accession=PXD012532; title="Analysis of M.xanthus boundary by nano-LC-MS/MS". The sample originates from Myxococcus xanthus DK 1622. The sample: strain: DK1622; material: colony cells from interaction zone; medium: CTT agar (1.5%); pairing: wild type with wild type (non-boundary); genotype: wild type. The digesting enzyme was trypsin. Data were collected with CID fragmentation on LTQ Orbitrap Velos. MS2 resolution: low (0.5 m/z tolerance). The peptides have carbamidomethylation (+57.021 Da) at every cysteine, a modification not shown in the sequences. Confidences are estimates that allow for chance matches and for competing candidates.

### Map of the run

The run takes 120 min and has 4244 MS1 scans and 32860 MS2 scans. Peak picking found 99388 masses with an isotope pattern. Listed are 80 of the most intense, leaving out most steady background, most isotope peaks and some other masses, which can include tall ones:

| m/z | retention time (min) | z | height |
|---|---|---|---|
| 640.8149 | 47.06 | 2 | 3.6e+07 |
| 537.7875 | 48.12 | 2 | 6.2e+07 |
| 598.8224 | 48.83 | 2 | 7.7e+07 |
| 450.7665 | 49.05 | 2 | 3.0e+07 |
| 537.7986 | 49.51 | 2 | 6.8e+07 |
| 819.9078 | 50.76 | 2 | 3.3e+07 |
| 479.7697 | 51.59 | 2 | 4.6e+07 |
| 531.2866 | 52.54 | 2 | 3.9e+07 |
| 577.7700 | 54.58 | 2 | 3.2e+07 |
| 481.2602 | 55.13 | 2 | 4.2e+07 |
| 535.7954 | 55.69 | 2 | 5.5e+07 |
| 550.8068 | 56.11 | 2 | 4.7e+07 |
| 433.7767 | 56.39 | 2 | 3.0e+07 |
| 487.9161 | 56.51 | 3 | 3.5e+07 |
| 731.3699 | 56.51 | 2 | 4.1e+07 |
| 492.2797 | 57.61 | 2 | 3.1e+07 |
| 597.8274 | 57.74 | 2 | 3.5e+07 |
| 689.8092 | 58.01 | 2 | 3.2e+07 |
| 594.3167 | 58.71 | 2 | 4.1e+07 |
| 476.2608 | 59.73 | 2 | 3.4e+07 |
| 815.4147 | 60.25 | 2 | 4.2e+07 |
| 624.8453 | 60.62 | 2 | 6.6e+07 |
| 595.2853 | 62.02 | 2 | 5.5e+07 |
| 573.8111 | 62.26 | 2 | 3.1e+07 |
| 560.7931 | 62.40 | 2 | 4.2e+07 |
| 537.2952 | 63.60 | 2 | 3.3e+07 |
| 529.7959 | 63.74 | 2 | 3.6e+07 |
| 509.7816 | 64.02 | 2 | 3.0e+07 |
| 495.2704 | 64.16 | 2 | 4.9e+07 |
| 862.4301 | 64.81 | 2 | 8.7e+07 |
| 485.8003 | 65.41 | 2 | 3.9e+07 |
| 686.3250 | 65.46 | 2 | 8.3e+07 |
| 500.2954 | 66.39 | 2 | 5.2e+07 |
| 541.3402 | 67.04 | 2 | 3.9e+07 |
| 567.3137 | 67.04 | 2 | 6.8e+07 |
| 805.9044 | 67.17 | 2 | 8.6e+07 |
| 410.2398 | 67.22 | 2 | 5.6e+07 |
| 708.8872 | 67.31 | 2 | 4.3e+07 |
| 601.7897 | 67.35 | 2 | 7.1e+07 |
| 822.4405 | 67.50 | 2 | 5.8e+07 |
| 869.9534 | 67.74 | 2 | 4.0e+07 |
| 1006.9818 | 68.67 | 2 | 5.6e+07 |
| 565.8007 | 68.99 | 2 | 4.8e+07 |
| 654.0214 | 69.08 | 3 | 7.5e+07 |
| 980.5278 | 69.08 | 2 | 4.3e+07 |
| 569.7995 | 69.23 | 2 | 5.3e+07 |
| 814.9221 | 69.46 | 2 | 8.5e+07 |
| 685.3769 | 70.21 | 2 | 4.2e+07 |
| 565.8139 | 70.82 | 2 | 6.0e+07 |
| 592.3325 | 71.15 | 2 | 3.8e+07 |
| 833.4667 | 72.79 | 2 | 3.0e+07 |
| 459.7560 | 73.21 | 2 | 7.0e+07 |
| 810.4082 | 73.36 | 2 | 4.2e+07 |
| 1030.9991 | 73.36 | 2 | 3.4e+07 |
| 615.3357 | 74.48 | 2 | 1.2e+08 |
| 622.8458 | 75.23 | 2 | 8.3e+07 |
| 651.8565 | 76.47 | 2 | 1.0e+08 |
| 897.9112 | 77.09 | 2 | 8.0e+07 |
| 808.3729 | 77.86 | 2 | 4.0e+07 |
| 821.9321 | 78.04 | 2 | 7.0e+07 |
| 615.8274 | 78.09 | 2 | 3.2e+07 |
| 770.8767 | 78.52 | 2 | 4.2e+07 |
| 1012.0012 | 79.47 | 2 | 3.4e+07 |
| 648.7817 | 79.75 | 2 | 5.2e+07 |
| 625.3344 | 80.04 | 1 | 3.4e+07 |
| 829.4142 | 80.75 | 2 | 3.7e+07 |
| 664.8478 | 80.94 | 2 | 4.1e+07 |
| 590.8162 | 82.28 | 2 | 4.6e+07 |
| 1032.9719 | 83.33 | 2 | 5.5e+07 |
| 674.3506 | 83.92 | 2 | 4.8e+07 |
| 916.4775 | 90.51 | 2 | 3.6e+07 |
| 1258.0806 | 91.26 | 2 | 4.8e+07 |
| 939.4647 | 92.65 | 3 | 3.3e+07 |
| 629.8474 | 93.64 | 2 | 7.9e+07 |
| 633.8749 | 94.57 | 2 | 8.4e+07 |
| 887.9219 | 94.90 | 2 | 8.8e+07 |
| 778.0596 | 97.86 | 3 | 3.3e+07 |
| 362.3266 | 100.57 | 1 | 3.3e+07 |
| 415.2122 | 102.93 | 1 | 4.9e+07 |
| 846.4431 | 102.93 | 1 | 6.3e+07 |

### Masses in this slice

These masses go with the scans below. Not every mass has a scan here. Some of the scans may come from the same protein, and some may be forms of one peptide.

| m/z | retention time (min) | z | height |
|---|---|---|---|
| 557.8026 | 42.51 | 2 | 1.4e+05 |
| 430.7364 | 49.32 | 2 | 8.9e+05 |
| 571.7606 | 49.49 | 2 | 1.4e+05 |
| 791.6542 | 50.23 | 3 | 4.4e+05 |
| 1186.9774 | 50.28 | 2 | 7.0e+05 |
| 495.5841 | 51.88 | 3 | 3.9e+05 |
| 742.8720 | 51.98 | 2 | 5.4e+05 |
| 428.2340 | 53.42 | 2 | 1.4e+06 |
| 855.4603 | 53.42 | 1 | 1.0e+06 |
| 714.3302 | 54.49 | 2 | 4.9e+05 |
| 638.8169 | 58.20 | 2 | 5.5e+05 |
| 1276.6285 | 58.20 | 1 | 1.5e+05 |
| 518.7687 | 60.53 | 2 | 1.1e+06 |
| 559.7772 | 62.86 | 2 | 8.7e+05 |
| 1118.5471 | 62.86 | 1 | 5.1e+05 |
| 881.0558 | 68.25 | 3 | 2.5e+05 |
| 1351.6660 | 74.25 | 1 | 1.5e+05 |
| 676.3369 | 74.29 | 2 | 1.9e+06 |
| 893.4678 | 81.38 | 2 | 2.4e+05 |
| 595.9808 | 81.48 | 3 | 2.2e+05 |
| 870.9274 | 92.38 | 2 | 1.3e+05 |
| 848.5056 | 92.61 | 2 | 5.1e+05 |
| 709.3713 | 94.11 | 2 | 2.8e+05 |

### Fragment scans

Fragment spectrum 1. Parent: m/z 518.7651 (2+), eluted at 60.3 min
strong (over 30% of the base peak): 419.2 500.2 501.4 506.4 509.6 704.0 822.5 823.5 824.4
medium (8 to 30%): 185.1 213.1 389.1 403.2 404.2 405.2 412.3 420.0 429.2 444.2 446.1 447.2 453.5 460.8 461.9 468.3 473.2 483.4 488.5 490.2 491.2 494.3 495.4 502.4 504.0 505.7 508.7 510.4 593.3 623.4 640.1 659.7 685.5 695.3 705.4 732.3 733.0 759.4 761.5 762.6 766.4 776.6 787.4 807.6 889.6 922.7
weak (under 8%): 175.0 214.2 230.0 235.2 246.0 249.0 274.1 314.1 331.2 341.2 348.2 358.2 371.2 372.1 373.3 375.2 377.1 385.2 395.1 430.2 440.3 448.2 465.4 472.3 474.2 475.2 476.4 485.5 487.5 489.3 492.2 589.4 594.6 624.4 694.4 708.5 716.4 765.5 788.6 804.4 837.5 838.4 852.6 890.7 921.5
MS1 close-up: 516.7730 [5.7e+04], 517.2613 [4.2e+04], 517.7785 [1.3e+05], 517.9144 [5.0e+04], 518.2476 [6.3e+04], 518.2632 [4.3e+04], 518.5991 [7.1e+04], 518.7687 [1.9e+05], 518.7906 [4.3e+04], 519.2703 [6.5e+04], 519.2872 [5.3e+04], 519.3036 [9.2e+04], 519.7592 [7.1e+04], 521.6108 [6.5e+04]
Rank 1: not identified

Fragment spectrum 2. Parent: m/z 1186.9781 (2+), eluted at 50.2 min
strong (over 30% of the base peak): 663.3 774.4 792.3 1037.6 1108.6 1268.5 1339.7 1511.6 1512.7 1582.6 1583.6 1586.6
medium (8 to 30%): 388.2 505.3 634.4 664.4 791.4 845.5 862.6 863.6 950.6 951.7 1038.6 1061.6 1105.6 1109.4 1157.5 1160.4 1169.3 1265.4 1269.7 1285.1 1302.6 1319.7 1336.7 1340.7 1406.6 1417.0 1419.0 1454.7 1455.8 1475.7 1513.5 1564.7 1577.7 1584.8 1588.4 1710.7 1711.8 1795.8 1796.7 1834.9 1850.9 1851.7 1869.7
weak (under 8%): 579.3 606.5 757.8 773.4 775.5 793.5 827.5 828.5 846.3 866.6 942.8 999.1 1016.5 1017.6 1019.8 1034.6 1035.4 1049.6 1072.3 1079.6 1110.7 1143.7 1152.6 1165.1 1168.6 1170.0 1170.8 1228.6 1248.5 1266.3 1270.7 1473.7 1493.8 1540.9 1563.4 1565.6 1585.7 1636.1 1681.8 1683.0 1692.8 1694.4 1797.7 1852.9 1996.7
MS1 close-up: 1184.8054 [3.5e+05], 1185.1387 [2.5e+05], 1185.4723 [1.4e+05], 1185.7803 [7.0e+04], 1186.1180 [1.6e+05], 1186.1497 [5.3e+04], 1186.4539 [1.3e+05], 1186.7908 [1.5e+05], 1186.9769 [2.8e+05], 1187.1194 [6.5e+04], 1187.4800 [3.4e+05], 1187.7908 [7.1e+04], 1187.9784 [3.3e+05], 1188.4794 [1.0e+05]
Rank 1: CDTSNNVAGDACASSAEGTGLCR
Probability: 0.99
Peak annotations: y16 = 1582.6; y15 = 1511.6; y15+i = 1512.7; y16+i = 1583.6; y13 = 1339.7; y12 = 1268.5; y10 = 1037.6; y6 = 663.3; y7 = 792.3; b7-NH3 or y7-H2O = 774.4; y11 = 1108.6; y9 = 950.6; y8 = 863.6; b7 = 791.4; b13 = 1336.7; b8-NH3 or y8-H2O = 845.5; y10+i = 1038.6; y9+i = 951.7; y13+i = 1340.7; y14 = 1454.7; b17 = 1710.7; b19-H2O = 1850.9; y14+i = 1455.8; y6+i = 664.4; y4 = 505.3; y18 = 1795.8; b16-NH3 or y16-H2O = 1564.7; b19-H2O+i = 1851.7; y12+i = 1269.7; b8 = 862.6; b12 = 1265.4; y18+i = 1796.7; b11 = 1105.6; b14-NH3 = 1406.6; b7-H2O = 773.4; b10 = 1034.6; y17 = 1681.8; y21^2 = 1049.6; y5 = 606.5; b12+i = 1266.3; y7+i = 793.5; b12-NH3 = 1248.5; b10+i = 1035.4; b10-H2O = 1016.5; y20^2 = 999.1; b17-H2O = 1692.8

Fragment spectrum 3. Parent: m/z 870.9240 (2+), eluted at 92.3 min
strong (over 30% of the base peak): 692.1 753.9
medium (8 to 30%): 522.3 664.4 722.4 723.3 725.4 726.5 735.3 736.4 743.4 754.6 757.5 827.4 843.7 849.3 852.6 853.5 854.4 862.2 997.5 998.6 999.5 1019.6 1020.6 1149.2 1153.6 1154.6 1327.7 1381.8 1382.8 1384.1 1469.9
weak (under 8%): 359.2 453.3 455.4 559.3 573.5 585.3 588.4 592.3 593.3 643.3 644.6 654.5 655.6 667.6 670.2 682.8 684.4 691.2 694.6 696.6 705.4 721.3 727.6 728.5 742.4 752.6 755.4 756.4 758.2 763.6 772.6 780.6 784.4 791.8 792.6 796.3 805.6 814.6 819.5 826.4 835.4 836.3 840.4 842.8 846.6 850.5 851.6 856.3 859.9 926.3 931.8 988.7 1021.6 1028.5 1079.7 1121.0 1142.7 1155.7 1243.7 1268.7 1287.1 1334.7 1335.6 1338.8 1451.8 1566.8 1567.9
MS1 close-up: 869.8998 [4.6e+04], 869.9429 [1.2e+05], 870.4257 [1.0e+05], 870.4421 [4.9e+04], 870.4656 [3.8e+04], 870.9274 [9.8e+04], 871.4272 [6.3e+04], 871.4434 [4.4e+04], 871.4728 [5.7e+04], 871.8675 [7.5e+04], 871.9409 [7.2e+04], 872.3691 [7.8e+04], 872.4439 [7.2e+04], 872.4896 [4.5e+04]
Rank 1: ASISPMGVFQ[Deamidated]TVDTMR
Probability: 0.95
Peak annotations: y12^2 = 692.1; y8 = 998.6; y13^2 = 735.3; y12 = 1382.8; b10 = 1019.6; b10+i = 1020.6; parent-H2O^2 = 862.2; y4 = 522.3; y10 = 1154.6; y13-H2O^2 or b8-NH3 = 726.5; b8-H2O = 725.4; y6 = 722.4; b8 = 743.4; y8+i = 999.5; y13 = 1469.9; y10+i = 1155.7; y6-NH3 = 705.4; b4 = 359.2; y13-H2O = 1451.8; b13 = 1334.7; a6 = 559.3; y9-H2O = 1079.7; b15 = 1566.8; y11-NH3 = 1268.7

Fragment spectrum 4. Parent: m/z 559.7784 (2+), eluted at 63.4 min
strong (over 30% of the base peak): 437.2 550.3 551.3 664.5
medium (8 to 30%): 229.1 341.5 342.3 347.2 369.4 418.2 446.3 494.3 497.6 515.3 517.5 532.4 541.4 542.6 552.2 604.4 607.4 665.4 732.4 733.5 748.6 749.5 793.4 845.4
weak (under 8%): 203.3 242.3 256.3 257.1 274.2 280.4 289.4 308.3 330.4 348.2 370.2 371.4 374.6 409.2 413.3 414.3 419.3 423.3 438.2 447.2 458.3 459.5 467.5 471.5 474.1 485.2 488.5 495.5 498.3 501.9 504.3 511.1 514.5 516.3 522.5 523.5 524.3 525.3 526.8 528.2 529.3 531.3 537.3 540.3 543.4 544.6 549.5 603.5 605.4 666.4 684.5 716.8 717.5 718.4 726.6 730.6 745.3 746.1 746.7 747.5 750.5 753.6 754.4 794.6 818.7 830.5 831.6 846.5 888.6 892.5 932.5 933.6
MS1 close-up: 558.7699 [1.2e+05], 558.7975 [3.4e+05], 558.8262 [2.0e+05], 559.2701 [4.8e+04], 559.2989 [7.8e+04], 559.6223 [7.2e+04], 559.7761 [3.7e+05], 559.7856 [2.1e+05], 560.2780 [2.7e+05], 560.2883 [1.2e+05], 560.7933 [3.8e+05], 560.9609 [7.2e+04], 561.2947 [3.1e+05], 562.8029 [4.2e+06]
Rank 1: WSIQSVENR
Probability: 0.90
Peak annotations: parent-H2O^2 = 551.3; y5 = 604.4; y6 = 732.4; y7 = 845.4; y3 = 418.2; b3-H2O = 369.4; b4 = 515.3; y6+i = 733.5; y7+i = 846.5; y8 = 932.5; b2 = 274.2; y5+i = 605.4; b4-NH3 = 498.3; b4+i = 516.3; y8+i = 933.6; y3+i = 419.3

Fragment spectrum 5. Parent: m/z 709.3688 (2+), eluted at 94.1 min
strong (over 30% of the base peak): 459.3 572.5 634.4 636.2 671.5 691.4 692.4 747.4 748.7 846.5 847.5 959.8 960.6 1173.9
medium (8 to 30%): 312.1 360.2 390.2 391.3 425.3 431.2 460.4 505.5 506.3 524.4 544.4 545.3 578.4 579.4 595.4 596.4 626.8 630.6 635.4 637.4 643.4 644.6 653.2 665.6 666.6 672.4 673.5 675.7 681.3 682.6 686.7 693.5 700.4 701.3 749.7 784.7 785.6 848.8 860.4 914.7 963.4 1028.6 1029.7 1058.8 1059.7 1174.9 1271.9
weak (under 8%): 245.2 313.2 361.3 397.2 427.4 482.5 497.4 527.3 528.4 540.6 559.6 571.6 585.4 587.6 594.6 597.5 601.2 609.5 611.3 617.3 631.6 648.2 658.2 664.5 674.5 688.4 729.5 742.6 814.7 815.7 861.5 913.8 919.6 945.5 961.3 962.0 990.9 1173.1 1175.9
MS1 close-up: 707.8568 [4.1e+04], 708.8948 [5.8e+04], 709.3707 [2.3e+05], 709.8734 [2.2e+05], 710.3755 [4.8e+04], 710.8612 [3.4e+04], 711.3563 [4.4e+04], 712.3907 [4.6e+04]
Rank 1: FPDVLVLEDGWK
Probability: 0.99
Peak annotations: y8 = 959.8; y7 = 846.5; y6 = 747.4; y11^2 = 636.2; y8+i = 960.6; y5 = 634.4; b5 = 572.5; y10 = 1173.9; y7+i = 847.5; b6 = 671.5; b4 = 459.3; y3 = 390.2; b3 = 360.2; a4 = 431.2; y4 = 505.5; y5+i = 635.4; y10+i = 1174.9; a5 = 544.4; y9 = 1058.8; b9 = 1028.6; parent-H2O^2 = 700.4; b6+i = 672.4; b11 = 1271.9; b7 = 784.7; b9+i = 1029.7; b4+i = 460.4; y3+i = 391.3; y5-NH3 = 617.3; b3+i = 361.3; b2 = 245.2; y10^2 = 587.6; y6-H2O = 729.5

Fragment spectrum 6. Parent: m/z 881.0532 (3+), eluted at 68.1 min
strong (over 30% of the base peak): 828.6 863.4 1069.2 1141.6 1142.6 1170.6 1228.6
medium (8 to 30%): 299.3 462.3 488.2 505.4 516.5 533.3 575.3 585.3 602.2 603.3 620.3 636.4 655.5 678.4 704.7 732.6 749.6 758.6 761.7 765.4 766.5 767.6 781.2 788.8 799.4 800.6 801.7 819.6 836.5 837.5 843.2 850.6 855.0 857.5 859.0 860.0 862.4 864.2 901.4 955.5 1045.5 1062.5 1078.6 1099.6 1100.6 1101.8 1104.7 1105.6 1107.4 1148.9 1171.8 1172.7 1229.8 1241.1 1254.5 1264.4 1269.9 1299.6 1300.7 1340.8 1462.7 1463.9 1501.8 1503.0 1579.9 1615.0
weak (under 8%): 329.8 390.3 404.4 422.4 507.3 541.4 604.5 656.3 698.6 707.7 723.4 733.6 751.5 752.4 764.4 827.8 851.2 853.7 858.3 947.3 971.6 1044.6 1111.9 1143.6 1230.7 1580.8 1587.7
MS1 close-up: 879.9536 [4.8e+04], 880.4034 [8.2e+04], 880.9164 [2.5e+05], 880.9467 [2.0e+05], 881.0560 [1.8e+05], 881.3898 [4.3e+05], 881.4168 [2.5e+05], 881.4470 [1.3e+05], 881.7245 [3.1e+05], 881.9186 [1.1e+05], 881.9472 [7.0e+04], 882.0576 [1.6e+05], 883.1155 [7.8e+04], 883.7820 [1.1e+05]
Rank 1: QGVLTETATCSACTVENSQVTCQP
Probability: 0.90
Peak annotations: b20^2 = 1069.2; b16^2 = 855.0; b9 = 901.4; y9 = 1062.5; b18^2 = 955.5; y4-NH3 = 488.2; b15 = 1579.9; y4 = 505.4; y3 = 404.4

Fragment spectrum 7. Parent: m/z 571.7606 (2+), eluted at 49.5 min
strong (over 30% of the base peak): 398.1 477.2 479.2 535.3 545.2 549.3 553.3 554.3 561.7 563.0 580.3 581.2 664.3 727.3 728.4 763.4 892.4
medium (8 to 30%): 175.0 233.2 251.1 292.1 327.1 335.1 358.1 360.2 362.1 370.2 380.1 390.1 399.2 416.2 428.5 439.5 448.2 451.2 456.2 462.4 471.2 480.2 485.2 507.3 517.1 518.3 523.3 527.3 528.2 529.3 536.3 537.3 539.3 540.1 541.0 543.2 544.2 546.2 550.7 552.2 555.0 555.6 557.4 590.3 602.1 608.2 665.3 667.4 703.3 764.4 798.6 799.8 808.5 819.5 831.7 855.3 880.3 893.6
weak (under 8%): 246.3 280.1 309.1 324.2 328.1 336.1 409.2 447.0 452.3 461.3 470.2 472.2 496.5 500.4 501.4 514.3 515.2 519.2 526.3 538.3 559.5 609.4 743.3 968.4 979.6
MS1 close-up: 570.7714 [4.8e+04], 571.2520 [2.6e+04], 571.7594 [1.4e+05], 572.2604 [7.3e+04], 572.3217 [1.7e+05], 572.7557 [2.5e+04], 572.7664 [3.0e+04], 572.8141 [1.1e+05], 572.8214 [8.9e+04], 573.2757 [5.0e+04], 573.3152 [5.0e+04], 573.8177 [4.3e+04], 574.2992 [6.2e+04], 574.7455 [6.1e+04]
Rank 1: YSEVESLCR
Probability: 0.99
Peak annotations: parent-H2O^2 = 563.0; y5 = 664.3; y4 = 535.3; y6 = 763.4; y7 = 892.4; b4 = 479.2; b5-H2O = 590.3; y4+i = 536.3; b3 = 380.1; b3-H2O = 362.1; y5+i = 665.3; y6+i = 764.4; y3 = 448.2; y2 = 335.1; b2 = 251.1; y7+i = 893.6; b5 = 608.2; b7 = 808.5; y1 = 175.0; b8 = 968.4; b4-H2O = 461.3

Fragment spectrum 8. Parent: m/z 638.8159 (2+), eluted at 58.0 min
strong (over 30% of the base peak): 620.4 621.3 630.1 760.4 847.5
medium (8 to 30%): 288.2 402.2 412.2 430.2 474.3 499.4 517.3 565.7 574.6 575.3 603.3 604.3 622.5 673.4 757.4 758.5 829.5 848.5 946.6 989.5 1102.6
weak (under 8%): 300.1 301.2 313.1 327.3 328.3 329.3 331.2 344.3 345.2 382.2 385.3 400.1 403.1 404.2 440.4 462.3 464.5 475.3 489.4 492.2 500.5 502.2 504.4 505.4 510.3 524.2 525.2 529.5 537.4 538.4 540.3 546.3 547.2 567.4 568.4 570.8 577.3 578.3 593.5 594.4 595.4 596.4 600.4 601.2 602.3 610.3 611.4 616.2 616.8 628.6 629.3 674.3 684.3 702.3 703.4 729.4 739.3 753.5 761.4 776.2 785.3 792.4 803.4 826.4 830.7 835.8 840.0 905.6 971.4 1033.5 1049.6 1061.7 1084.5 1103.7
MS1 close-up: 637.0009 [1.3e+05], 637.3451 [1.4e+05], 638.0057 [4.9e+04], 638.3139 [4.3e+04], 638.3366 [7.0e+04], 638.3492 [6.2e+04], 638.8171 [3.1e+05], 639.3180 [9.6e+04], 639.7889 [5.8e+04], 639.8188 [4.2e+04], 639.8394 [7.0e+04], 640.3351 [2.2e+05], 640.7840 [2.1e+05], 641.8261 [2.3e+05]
Rank 1: GASDVSGQTWIR
Probability: 0.99
Peak annotations: y7 = 847.5; y6 = 760.4; parent-H2O^2 = 630.1; b5 = 430.2; y4 = 575.3; b6 = 517.3; y3 = 474.3; b5-H2O = 412.2; y7+i = 848.5; b11 = 1102.6; y2 = 288.2; b10 = 989.5; y8 = 946.6; a5 = 402.2; y7-H2O = 829.5; b4 = 331.2; y5 = 703.4; b8 = 702.3; y6+i = 761.4; b10-H2O = 971.4; b9 = 803.4; b4-H2O = 313.1; y3+i = 475.3; b11+i = 1103.7

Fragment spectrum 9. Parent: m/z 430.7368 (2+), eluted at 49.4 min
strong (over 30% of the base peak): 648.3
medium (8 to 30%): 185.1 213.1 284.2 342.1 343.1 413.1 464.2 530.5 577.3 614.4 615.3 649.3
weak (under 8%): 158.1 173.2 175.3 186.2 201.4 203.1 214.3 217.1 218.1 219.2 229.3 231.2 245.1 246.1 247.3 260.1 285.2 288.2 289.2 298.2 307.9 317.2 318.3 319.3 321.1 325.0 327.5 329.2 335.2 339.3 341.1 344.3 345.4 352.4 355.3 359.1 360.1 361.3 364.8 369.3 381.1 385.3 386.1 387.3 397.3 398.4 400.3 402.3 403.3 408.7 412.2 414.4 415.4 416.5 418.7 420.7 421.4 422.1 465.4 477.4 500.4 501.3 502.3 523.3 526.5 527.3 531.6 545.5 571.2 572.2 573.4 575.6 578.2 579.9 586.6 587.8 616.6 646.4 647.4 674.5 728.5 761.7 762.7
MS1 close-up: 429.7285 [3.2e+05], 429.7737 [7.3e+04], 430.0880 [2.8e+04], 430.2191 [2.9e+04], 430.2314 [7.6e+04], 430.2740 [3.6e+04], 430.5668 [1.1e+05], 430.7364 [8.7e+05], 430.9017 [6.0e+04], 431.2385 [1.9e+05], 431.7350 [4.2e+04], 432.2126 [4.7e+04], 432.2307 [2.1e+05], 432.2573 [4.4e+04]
Rank 1: VLALECR
Probability: 0.98
Peak annotations: y5 = 648.3; b2 = 213.1; a2 = 185.1; y5+i = 649.3; y4 = 577.3; y3 = 464.2; b3 = 284.2; b4 = 397.3; a4 = 369.3; y2 = 335.2; y4+i = 578.2; b4+i = 398.4

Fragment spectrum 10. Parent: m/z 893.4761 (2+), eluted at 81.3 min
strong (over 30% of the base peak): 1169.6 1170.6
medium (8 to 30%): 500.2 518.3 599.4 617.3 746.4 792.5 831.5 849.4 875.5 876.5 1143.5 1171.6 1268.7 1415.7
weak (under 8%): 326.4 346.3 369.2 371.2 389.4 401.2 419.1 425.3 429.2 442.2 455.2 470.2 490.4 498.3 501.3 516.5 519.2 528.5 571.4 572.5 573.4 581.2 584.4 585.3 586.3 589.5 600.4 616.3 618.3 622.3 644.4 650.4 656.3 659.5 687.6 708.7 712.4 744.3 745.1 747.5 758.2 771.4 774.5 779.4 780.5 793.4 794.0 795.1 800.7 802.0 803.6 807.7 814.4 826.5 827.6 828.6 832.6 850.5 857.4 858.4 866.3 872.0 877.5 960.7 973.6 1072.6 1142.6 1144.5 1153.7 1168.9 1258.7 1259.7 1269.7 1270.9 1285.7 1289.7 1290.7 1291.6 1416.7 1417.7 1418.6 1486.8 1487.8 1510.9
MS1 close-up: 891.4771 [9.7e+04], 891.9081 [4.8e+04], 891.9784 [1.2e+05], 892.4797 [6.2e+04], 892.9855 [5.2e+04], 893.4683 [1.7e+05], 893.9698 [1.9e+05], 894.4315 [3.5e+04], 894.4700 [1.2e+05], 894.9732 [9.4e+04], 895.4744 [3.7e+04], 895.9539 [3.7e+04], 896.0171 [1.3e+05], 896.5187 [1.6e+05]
Rank 1: VTAVFVPVFNVDGHER
Probability: 0.90
Peak annotations: y10 = 1169.6; y10+i = 1170.6; b5 = 518.3; b6-H2O = 599.4; b6 = 617.3; y11 = 1268.7; b5-H2O = 500.2; y12 = 1415.7; y11+i = 1269.7; y4 = 498.3; a6 = 589.5; y12+i = 1416.7; b5-H2O+i = 501.3; y6 = 712.4; b5+i = 519.2; b6+i = 618.3; b4 = 371.2; b9 = 960.7; y9 = 1072.6

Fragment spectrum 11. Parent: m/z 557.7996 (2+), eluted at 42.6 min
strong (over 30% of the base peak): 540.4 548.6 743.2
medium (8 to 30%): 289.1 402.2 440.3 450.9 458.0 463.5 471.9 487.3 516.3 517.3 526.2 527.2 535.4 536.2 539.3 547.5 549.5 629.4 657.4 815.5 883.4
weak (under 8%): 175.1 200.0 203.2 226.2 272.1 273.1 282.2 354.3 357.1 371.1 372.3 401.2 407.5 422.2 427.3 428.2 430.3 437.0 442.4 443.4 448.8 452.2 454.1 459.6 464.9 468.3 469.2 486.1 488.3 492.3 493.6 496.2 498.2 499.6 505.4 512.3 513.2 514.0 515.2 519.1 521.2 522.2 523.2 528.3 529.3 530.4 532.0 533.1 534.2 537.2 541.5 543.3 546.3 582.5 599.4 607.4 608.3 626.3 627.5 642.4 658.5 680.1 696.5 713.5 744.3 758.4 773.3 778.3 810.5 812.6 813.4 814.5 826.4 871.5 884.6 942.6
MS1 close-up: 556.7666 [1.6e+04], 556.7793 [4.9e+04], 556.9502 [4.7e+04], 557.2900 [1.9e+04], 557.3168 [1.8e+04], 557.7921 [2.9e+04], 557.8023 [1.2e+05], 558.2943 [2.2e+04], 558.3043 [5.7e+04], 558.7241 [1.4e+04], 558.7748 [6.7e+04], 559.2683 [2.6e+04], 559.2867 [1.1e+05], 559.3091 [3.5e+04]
Rank 1: ATAQNLNLNR
Probability: 0.99
Peak annotations: parent-H2O^2 = 548.6; y6 = 743.2; y8^2 = 471.9; y4 = 516.3; y3 = 402.2; y2 = 289.1; y5 = 629.4; y7 = 871.5; y2-NH3 = 272.1; b5-NH3 = 469.2; y6+i = 744.3; b8 = 826.4; y8 = 942.6; b6 = 599.4; y1 = 175.1; b5-H2O = 468.3

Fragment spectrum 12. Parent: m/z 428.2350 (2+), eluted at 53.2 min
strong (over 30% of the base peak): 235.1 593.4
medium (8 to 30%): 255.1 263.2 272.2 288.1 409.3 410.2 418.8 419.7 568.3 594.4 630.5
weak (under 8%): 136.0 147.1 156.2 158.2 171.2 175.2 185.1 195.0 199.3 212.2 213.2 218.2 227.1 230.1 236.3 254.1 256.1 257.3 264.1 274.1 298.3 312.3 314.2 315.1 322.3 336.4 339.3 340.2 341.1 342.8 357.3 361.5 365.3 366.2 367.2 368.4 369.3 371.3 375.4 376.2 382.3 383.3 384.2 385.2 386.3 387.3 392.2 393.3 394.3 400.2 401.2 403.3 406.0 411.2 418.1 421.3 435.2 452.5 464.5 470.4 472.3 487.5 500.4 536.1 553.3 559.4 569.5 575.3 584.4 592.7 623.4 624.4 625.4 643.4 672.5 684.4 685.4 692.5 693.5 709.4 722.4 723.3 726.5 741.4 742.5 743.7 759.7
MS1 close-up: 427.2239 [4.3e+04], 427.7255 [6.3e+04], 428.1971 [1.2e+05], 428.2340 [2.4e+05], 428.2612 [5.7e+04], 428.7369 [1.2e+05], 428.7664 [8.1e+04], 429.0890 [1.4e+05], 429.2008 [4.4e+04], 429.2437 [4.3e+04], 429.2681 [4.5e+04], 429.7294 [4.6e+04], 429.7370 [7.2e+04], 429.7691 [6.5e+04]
Rank 1: YVEAFVK
Probability: 0.90
Peak annotations: y5 = 593.4; a2 = 235.1; b2 = 263.2; y5+i = 594.4; y6 = 692.5; b3 = 392.2; y5-H2O = 575.3; y6+i = 693.5

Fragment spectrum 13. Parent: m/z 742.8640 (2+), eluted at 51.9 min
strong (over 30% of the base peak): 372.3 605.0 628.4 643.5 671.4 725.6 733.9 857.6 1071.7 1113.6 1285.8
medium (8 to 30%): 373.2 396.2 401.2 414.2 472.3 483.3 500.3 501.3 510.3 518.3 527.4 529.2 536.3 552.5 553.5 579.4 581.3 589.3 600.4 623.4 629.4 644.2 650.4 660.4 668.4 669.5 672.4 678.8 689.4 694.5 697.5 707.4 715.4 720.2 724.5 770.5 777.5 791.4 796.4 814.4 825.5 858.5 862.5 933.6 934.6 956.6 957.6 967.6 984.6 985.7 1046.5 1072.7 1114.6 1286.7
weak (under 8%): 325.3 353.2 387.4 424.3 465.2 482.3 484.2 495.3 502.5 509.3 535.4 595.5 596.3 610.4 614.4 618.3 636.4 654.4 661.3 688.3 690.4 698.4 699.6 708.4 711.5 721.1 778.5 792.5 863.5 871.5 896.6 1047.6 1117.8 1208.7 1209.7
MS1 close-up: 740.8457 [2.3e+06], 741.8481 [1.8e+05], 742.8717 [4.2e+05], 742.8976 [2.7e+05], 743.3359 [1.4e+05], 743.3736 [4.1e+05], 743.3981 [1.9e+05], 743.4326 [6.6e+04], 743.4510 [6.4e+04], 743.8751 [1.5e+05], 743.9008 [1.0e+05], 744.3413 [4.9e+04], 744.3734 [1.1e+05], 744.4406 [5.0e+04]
Rank 1: FEHDVSVGIEPQK
Probability: 0.90
Peak annotations: y11^2 = 605.0; y8 = 857.6; b5 = 628.4; b10 = 1113.6; parent-H2O^2 = 733.9; y3 = 372.3; y10 = 1071.7; y6 = 671.4; y9 = 956.6; y10+i = 1072.7; b9 = 984.6; b3 = 414.2; y7 = 770.5; y6+i = 672.4; y8+i = 858.5; b4 = 529.2; b10+i = 1114.6; b7-H2O = 796.4; y4 or a4 = 501.3; y4-H2O = 483.3; y12^2 = 669.5; b6 = 715.4; b3-H2O = 396.2; b5+i = 629.4; b7 = 814.4; b9+i = 985.7; y3+i = 373.2; y9+i = 957.6; a5 = 600.4; y6-NH3 = 654.4; y5 = 614.4; b8 = 871.5; b5-H2O = 610.4; y11 = 1208.7; y11+i = 1209.7

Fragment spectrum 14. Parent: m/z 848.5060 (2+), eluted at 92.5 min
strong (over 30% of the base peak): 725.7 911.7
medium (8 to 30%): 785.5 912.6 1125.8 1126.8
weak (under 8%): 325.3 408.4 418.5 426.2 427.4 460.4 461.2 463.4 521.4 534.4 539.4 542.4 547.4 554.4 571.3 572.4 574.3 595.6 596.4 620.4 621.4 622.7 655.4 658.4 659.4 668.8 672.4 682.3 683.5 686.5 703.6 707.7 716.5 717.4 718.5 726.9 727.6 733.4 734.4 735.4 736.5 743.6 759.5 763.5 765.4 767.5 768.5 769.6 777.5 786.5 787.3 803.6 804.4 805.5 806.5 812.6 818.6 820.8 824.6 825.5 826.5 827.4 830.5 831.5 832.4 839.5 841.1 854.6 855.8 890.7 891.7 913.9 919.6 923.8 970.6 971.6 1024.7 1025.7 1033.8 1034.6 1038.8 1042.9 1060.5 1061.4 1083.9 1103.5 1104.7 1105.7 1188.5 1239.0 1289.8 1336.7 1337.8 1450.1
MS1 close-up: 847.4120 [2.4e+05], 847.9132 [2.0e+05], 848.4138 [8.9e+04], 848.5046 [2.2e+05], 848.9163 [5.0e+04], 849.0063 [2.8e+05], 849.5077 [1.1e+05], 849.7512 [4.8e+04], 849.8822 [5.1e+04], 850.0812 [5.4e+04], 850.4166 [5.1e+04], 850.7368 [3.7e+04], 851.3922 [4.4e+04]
Rank 1: FVPNITIGPVVVEAIK
Probability: 0.99
Peak annotations: y14^2 = 725.7; y9 = 911.7; y11 = 1125.8; y9+i = 912.6; b7 = 785.5; y11+i = 1126.8; y10 = 1024.7; b7-H2O = 767.5; b5 = 571.3; y8 = 854.6; y10+i = 1025.7; b7+i = 786.5; b8-NH3 = 825.5; parent-H2O^2 = 839.5; b6-NH3 = 655.4; y14-H2O^2 = 716.5; b6 = 672.4; y8+i = 855.8; b5+i = 572.4; b8-NH3+i = 826.5

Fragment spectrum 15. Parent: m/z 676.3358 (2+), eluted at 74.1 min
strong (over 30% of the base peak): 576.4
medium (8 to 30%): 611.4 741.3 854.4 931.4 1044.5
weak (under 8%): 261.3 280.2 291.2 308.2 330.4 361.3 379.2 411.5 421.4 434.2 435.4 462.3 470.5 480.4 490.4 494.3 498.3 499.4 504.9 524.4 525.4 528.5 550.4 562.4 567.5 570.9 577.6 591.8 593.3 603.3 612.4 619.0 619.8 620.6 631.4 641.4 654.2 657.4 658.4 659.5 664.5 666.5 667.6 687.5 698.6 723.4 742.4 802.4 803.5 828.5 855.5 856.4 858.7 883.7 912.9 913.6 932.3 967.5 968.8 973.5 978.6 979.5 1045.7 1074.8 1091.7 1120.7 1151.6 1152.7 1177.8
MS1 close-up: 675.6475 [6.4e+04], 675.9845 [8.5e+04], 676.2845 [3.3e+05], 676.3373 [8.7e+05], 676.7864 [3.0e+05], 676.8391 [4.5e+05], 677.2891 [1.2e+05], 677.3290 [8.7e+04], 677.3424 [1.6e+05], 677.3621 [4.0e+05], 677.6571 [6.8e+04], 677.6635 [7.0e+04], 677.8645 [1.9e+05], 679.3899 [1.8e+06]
Rank 1: ISPSLLSCDFGR
Probability: 0.99
Peak annotations: y10^2 = 576.4; y6 = 741.3; y7 = 854.4; b6 = 611.4; y5 = 654.2; b5 = 498.3; y7+i = 855.5; y11^2 = 619.8; y10 = 1151.6; y6+i = 742.4; y8 = 967.5; b5-H2O = 480.4; b6-H2O = 593.3; y10+i = 1152.7; b6+i = 612.4; y3 = 379.2; b5+i = 499.4

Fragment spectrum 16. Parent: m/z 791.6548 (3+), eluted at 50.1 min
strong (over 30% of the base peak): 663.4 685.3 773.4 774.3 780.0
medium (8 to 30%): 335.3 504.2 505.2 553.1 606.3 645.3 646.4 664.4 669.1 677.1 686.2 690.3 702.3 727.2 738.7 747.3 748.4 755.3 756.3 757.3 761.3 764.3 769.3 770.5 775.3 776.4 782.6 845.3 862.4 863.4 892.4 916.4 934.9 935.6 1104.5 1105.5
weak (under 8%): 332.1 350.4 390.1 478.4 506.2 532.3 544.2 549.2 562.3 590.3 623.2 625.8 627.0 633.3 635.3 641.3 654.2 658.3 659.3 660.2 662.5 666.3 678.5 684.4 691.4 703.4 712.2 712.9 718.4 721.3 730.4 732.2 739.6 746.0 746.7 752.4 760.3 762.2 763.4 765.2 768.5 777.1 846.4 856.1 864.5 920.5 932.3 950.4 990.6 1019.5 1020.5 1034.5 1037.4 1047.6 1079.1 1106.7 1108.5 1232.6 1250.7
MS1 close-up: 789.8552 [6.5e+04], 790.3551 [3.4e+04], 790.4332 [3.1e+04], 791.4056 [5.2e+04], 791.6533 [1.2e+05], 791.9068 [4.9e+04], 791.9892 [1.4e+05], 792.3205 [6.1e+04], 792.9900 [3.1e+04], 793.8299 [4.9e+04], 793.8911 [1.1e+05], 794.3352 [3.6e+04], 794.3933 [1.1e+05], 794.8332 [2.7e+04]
The same neutral mass as scan 2, in a different charge state and at about the same time. Shared peaks include scan 2's b8, b10, y4, y5, y6, y8, y9 and y11.
Rank 1: CDTSNNVAGDACASSAEGTGLCR
Probability: 0.98
Peak annotations: b7-NH3 = 774.3; y6 = 663.4; b7-H2O = 773.4; y4 = 505.2; y6+i = 664.4; y6-H2O = 645.3; b13^2 = 669.1; y8 = 863.4; y5 = 606.3; b8 = 862.4; y6-H2O+i = 646.4; y2 = 335.3; b11^2 = 553.1; b8-NH3 or y8-H2O = 845.3; b19^2 = 934.9; y9 = 950.4; y10-H2O = 1019.5; y11 = 1108.5; y8+i = 864.5; y4+i = 506.2; b10 = 1034.5

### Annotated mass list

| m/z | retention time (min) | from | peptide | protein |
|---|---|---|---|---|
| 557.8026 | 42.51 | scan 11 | ATAQNLNLNR | Peptidase, M14 family (Q1DDP8) |
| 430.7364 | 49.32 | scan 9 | VLALECR | Lipoprotein (Q1D7A0) |
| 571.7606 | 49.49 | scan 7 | YSEVESLCR | Peptidase, M14 family (Q1DDP8) |
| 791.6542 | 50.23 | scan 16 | CDTSNNVAGDACASSAEGTGLCR | Lipoprotein (Q1D7A0) |
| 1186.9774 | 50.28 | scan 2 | CDTSNNVAGDACASSAEGTGLCR | Lipoprotein (Q1D7A0) |
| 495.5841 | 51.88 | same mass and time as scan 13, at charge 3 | FEHDVSVGIEPQK | Peptidase, M14 family (Q1DDP8) |
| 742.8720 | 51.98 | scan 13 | FEHDVSVGIEPQK | Peptidase, M14 family (Q1DDP8) |
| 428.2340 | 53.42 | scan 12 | YVEAFVK | rpe |
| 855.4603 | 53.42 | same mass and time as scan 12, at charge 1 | YVEAFVK | rpe |
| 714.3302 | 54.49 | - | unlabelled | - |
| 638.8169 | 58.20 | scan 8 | GASDVSGQTWIR | Peptidase, M14 family (Q1DDP8) |
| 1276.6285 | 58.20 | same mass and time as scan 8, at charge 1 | GASDVSGQTWIR | Peptidase, M14 family (Q1DDP8) |
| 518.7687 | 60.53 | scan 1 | unlabelled | - |
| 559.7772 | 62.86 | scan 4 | WSIQSVENR | Peptidase, M14 family (Q1DDP8) |
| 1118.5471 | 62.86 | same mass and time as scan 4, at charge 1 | WSIQSVENR | Peptidase, M14 family (Q1DDP8) |
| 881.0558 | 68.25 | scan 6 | QGVLTETATCSACTVENSQVTCQP | Lipoprotein (Q1D7A0) |
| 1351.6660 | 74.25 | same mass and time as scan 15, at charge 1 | ISPSLLSCDFGR | rpe |
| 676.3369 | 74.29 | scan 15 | ISPSLLSCDFGR | rpe |
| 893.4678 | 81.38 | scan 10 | VTAVFVPVFNVDGHER | Peptidase, M14 family (Q1DDP8) |
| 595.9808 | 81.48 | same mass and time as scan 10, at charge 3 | VTAVFVPVFNVDGHER | Peptidase, M14 family (Q1DDP8) |
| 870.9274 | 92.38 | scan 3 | ASISPMGVFQ[Deamidated]TVDTMR | Uncharacterized protein (Q1DD93) |
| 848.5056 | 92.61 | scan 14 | FVPNITIGPVVVEAIK | rpe |
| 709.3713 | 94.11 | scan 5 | FPDVLVLEDGWK | Uncharacterized protein (Q1DD93) |

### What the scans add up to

- Scans 2, 6, 9 and 16: 3 peptides of Lipoprotein (MXAN_3274, Q1D7A0). These scans cover residues 41-47, 71-93 and 104-127 of its 127 residues.
- Scans 3 and 5: 2 peptides of Uncharacterized protein (MXAN_1120, Q1DD93). These scans cover residues 274-289 and 366-377 of its 491 residues.
- Scans 4, 7, 8, 10, 11 and 13: 6 peptides of Peptidase, M14 family (MXAN_0964, Q1DDP8). These scans cover residues 33-41, 126-141, 160-169, 205-217, 361-372 and 445-453 of its 591 residues.
- Scans 12, 14 and 15: 3 peptides of Ribulose-phosphate 3-epimerase (rpe, Q1CYV1). These scans cover residues 8-19, 44-59 and 78-84 of its 219 residues.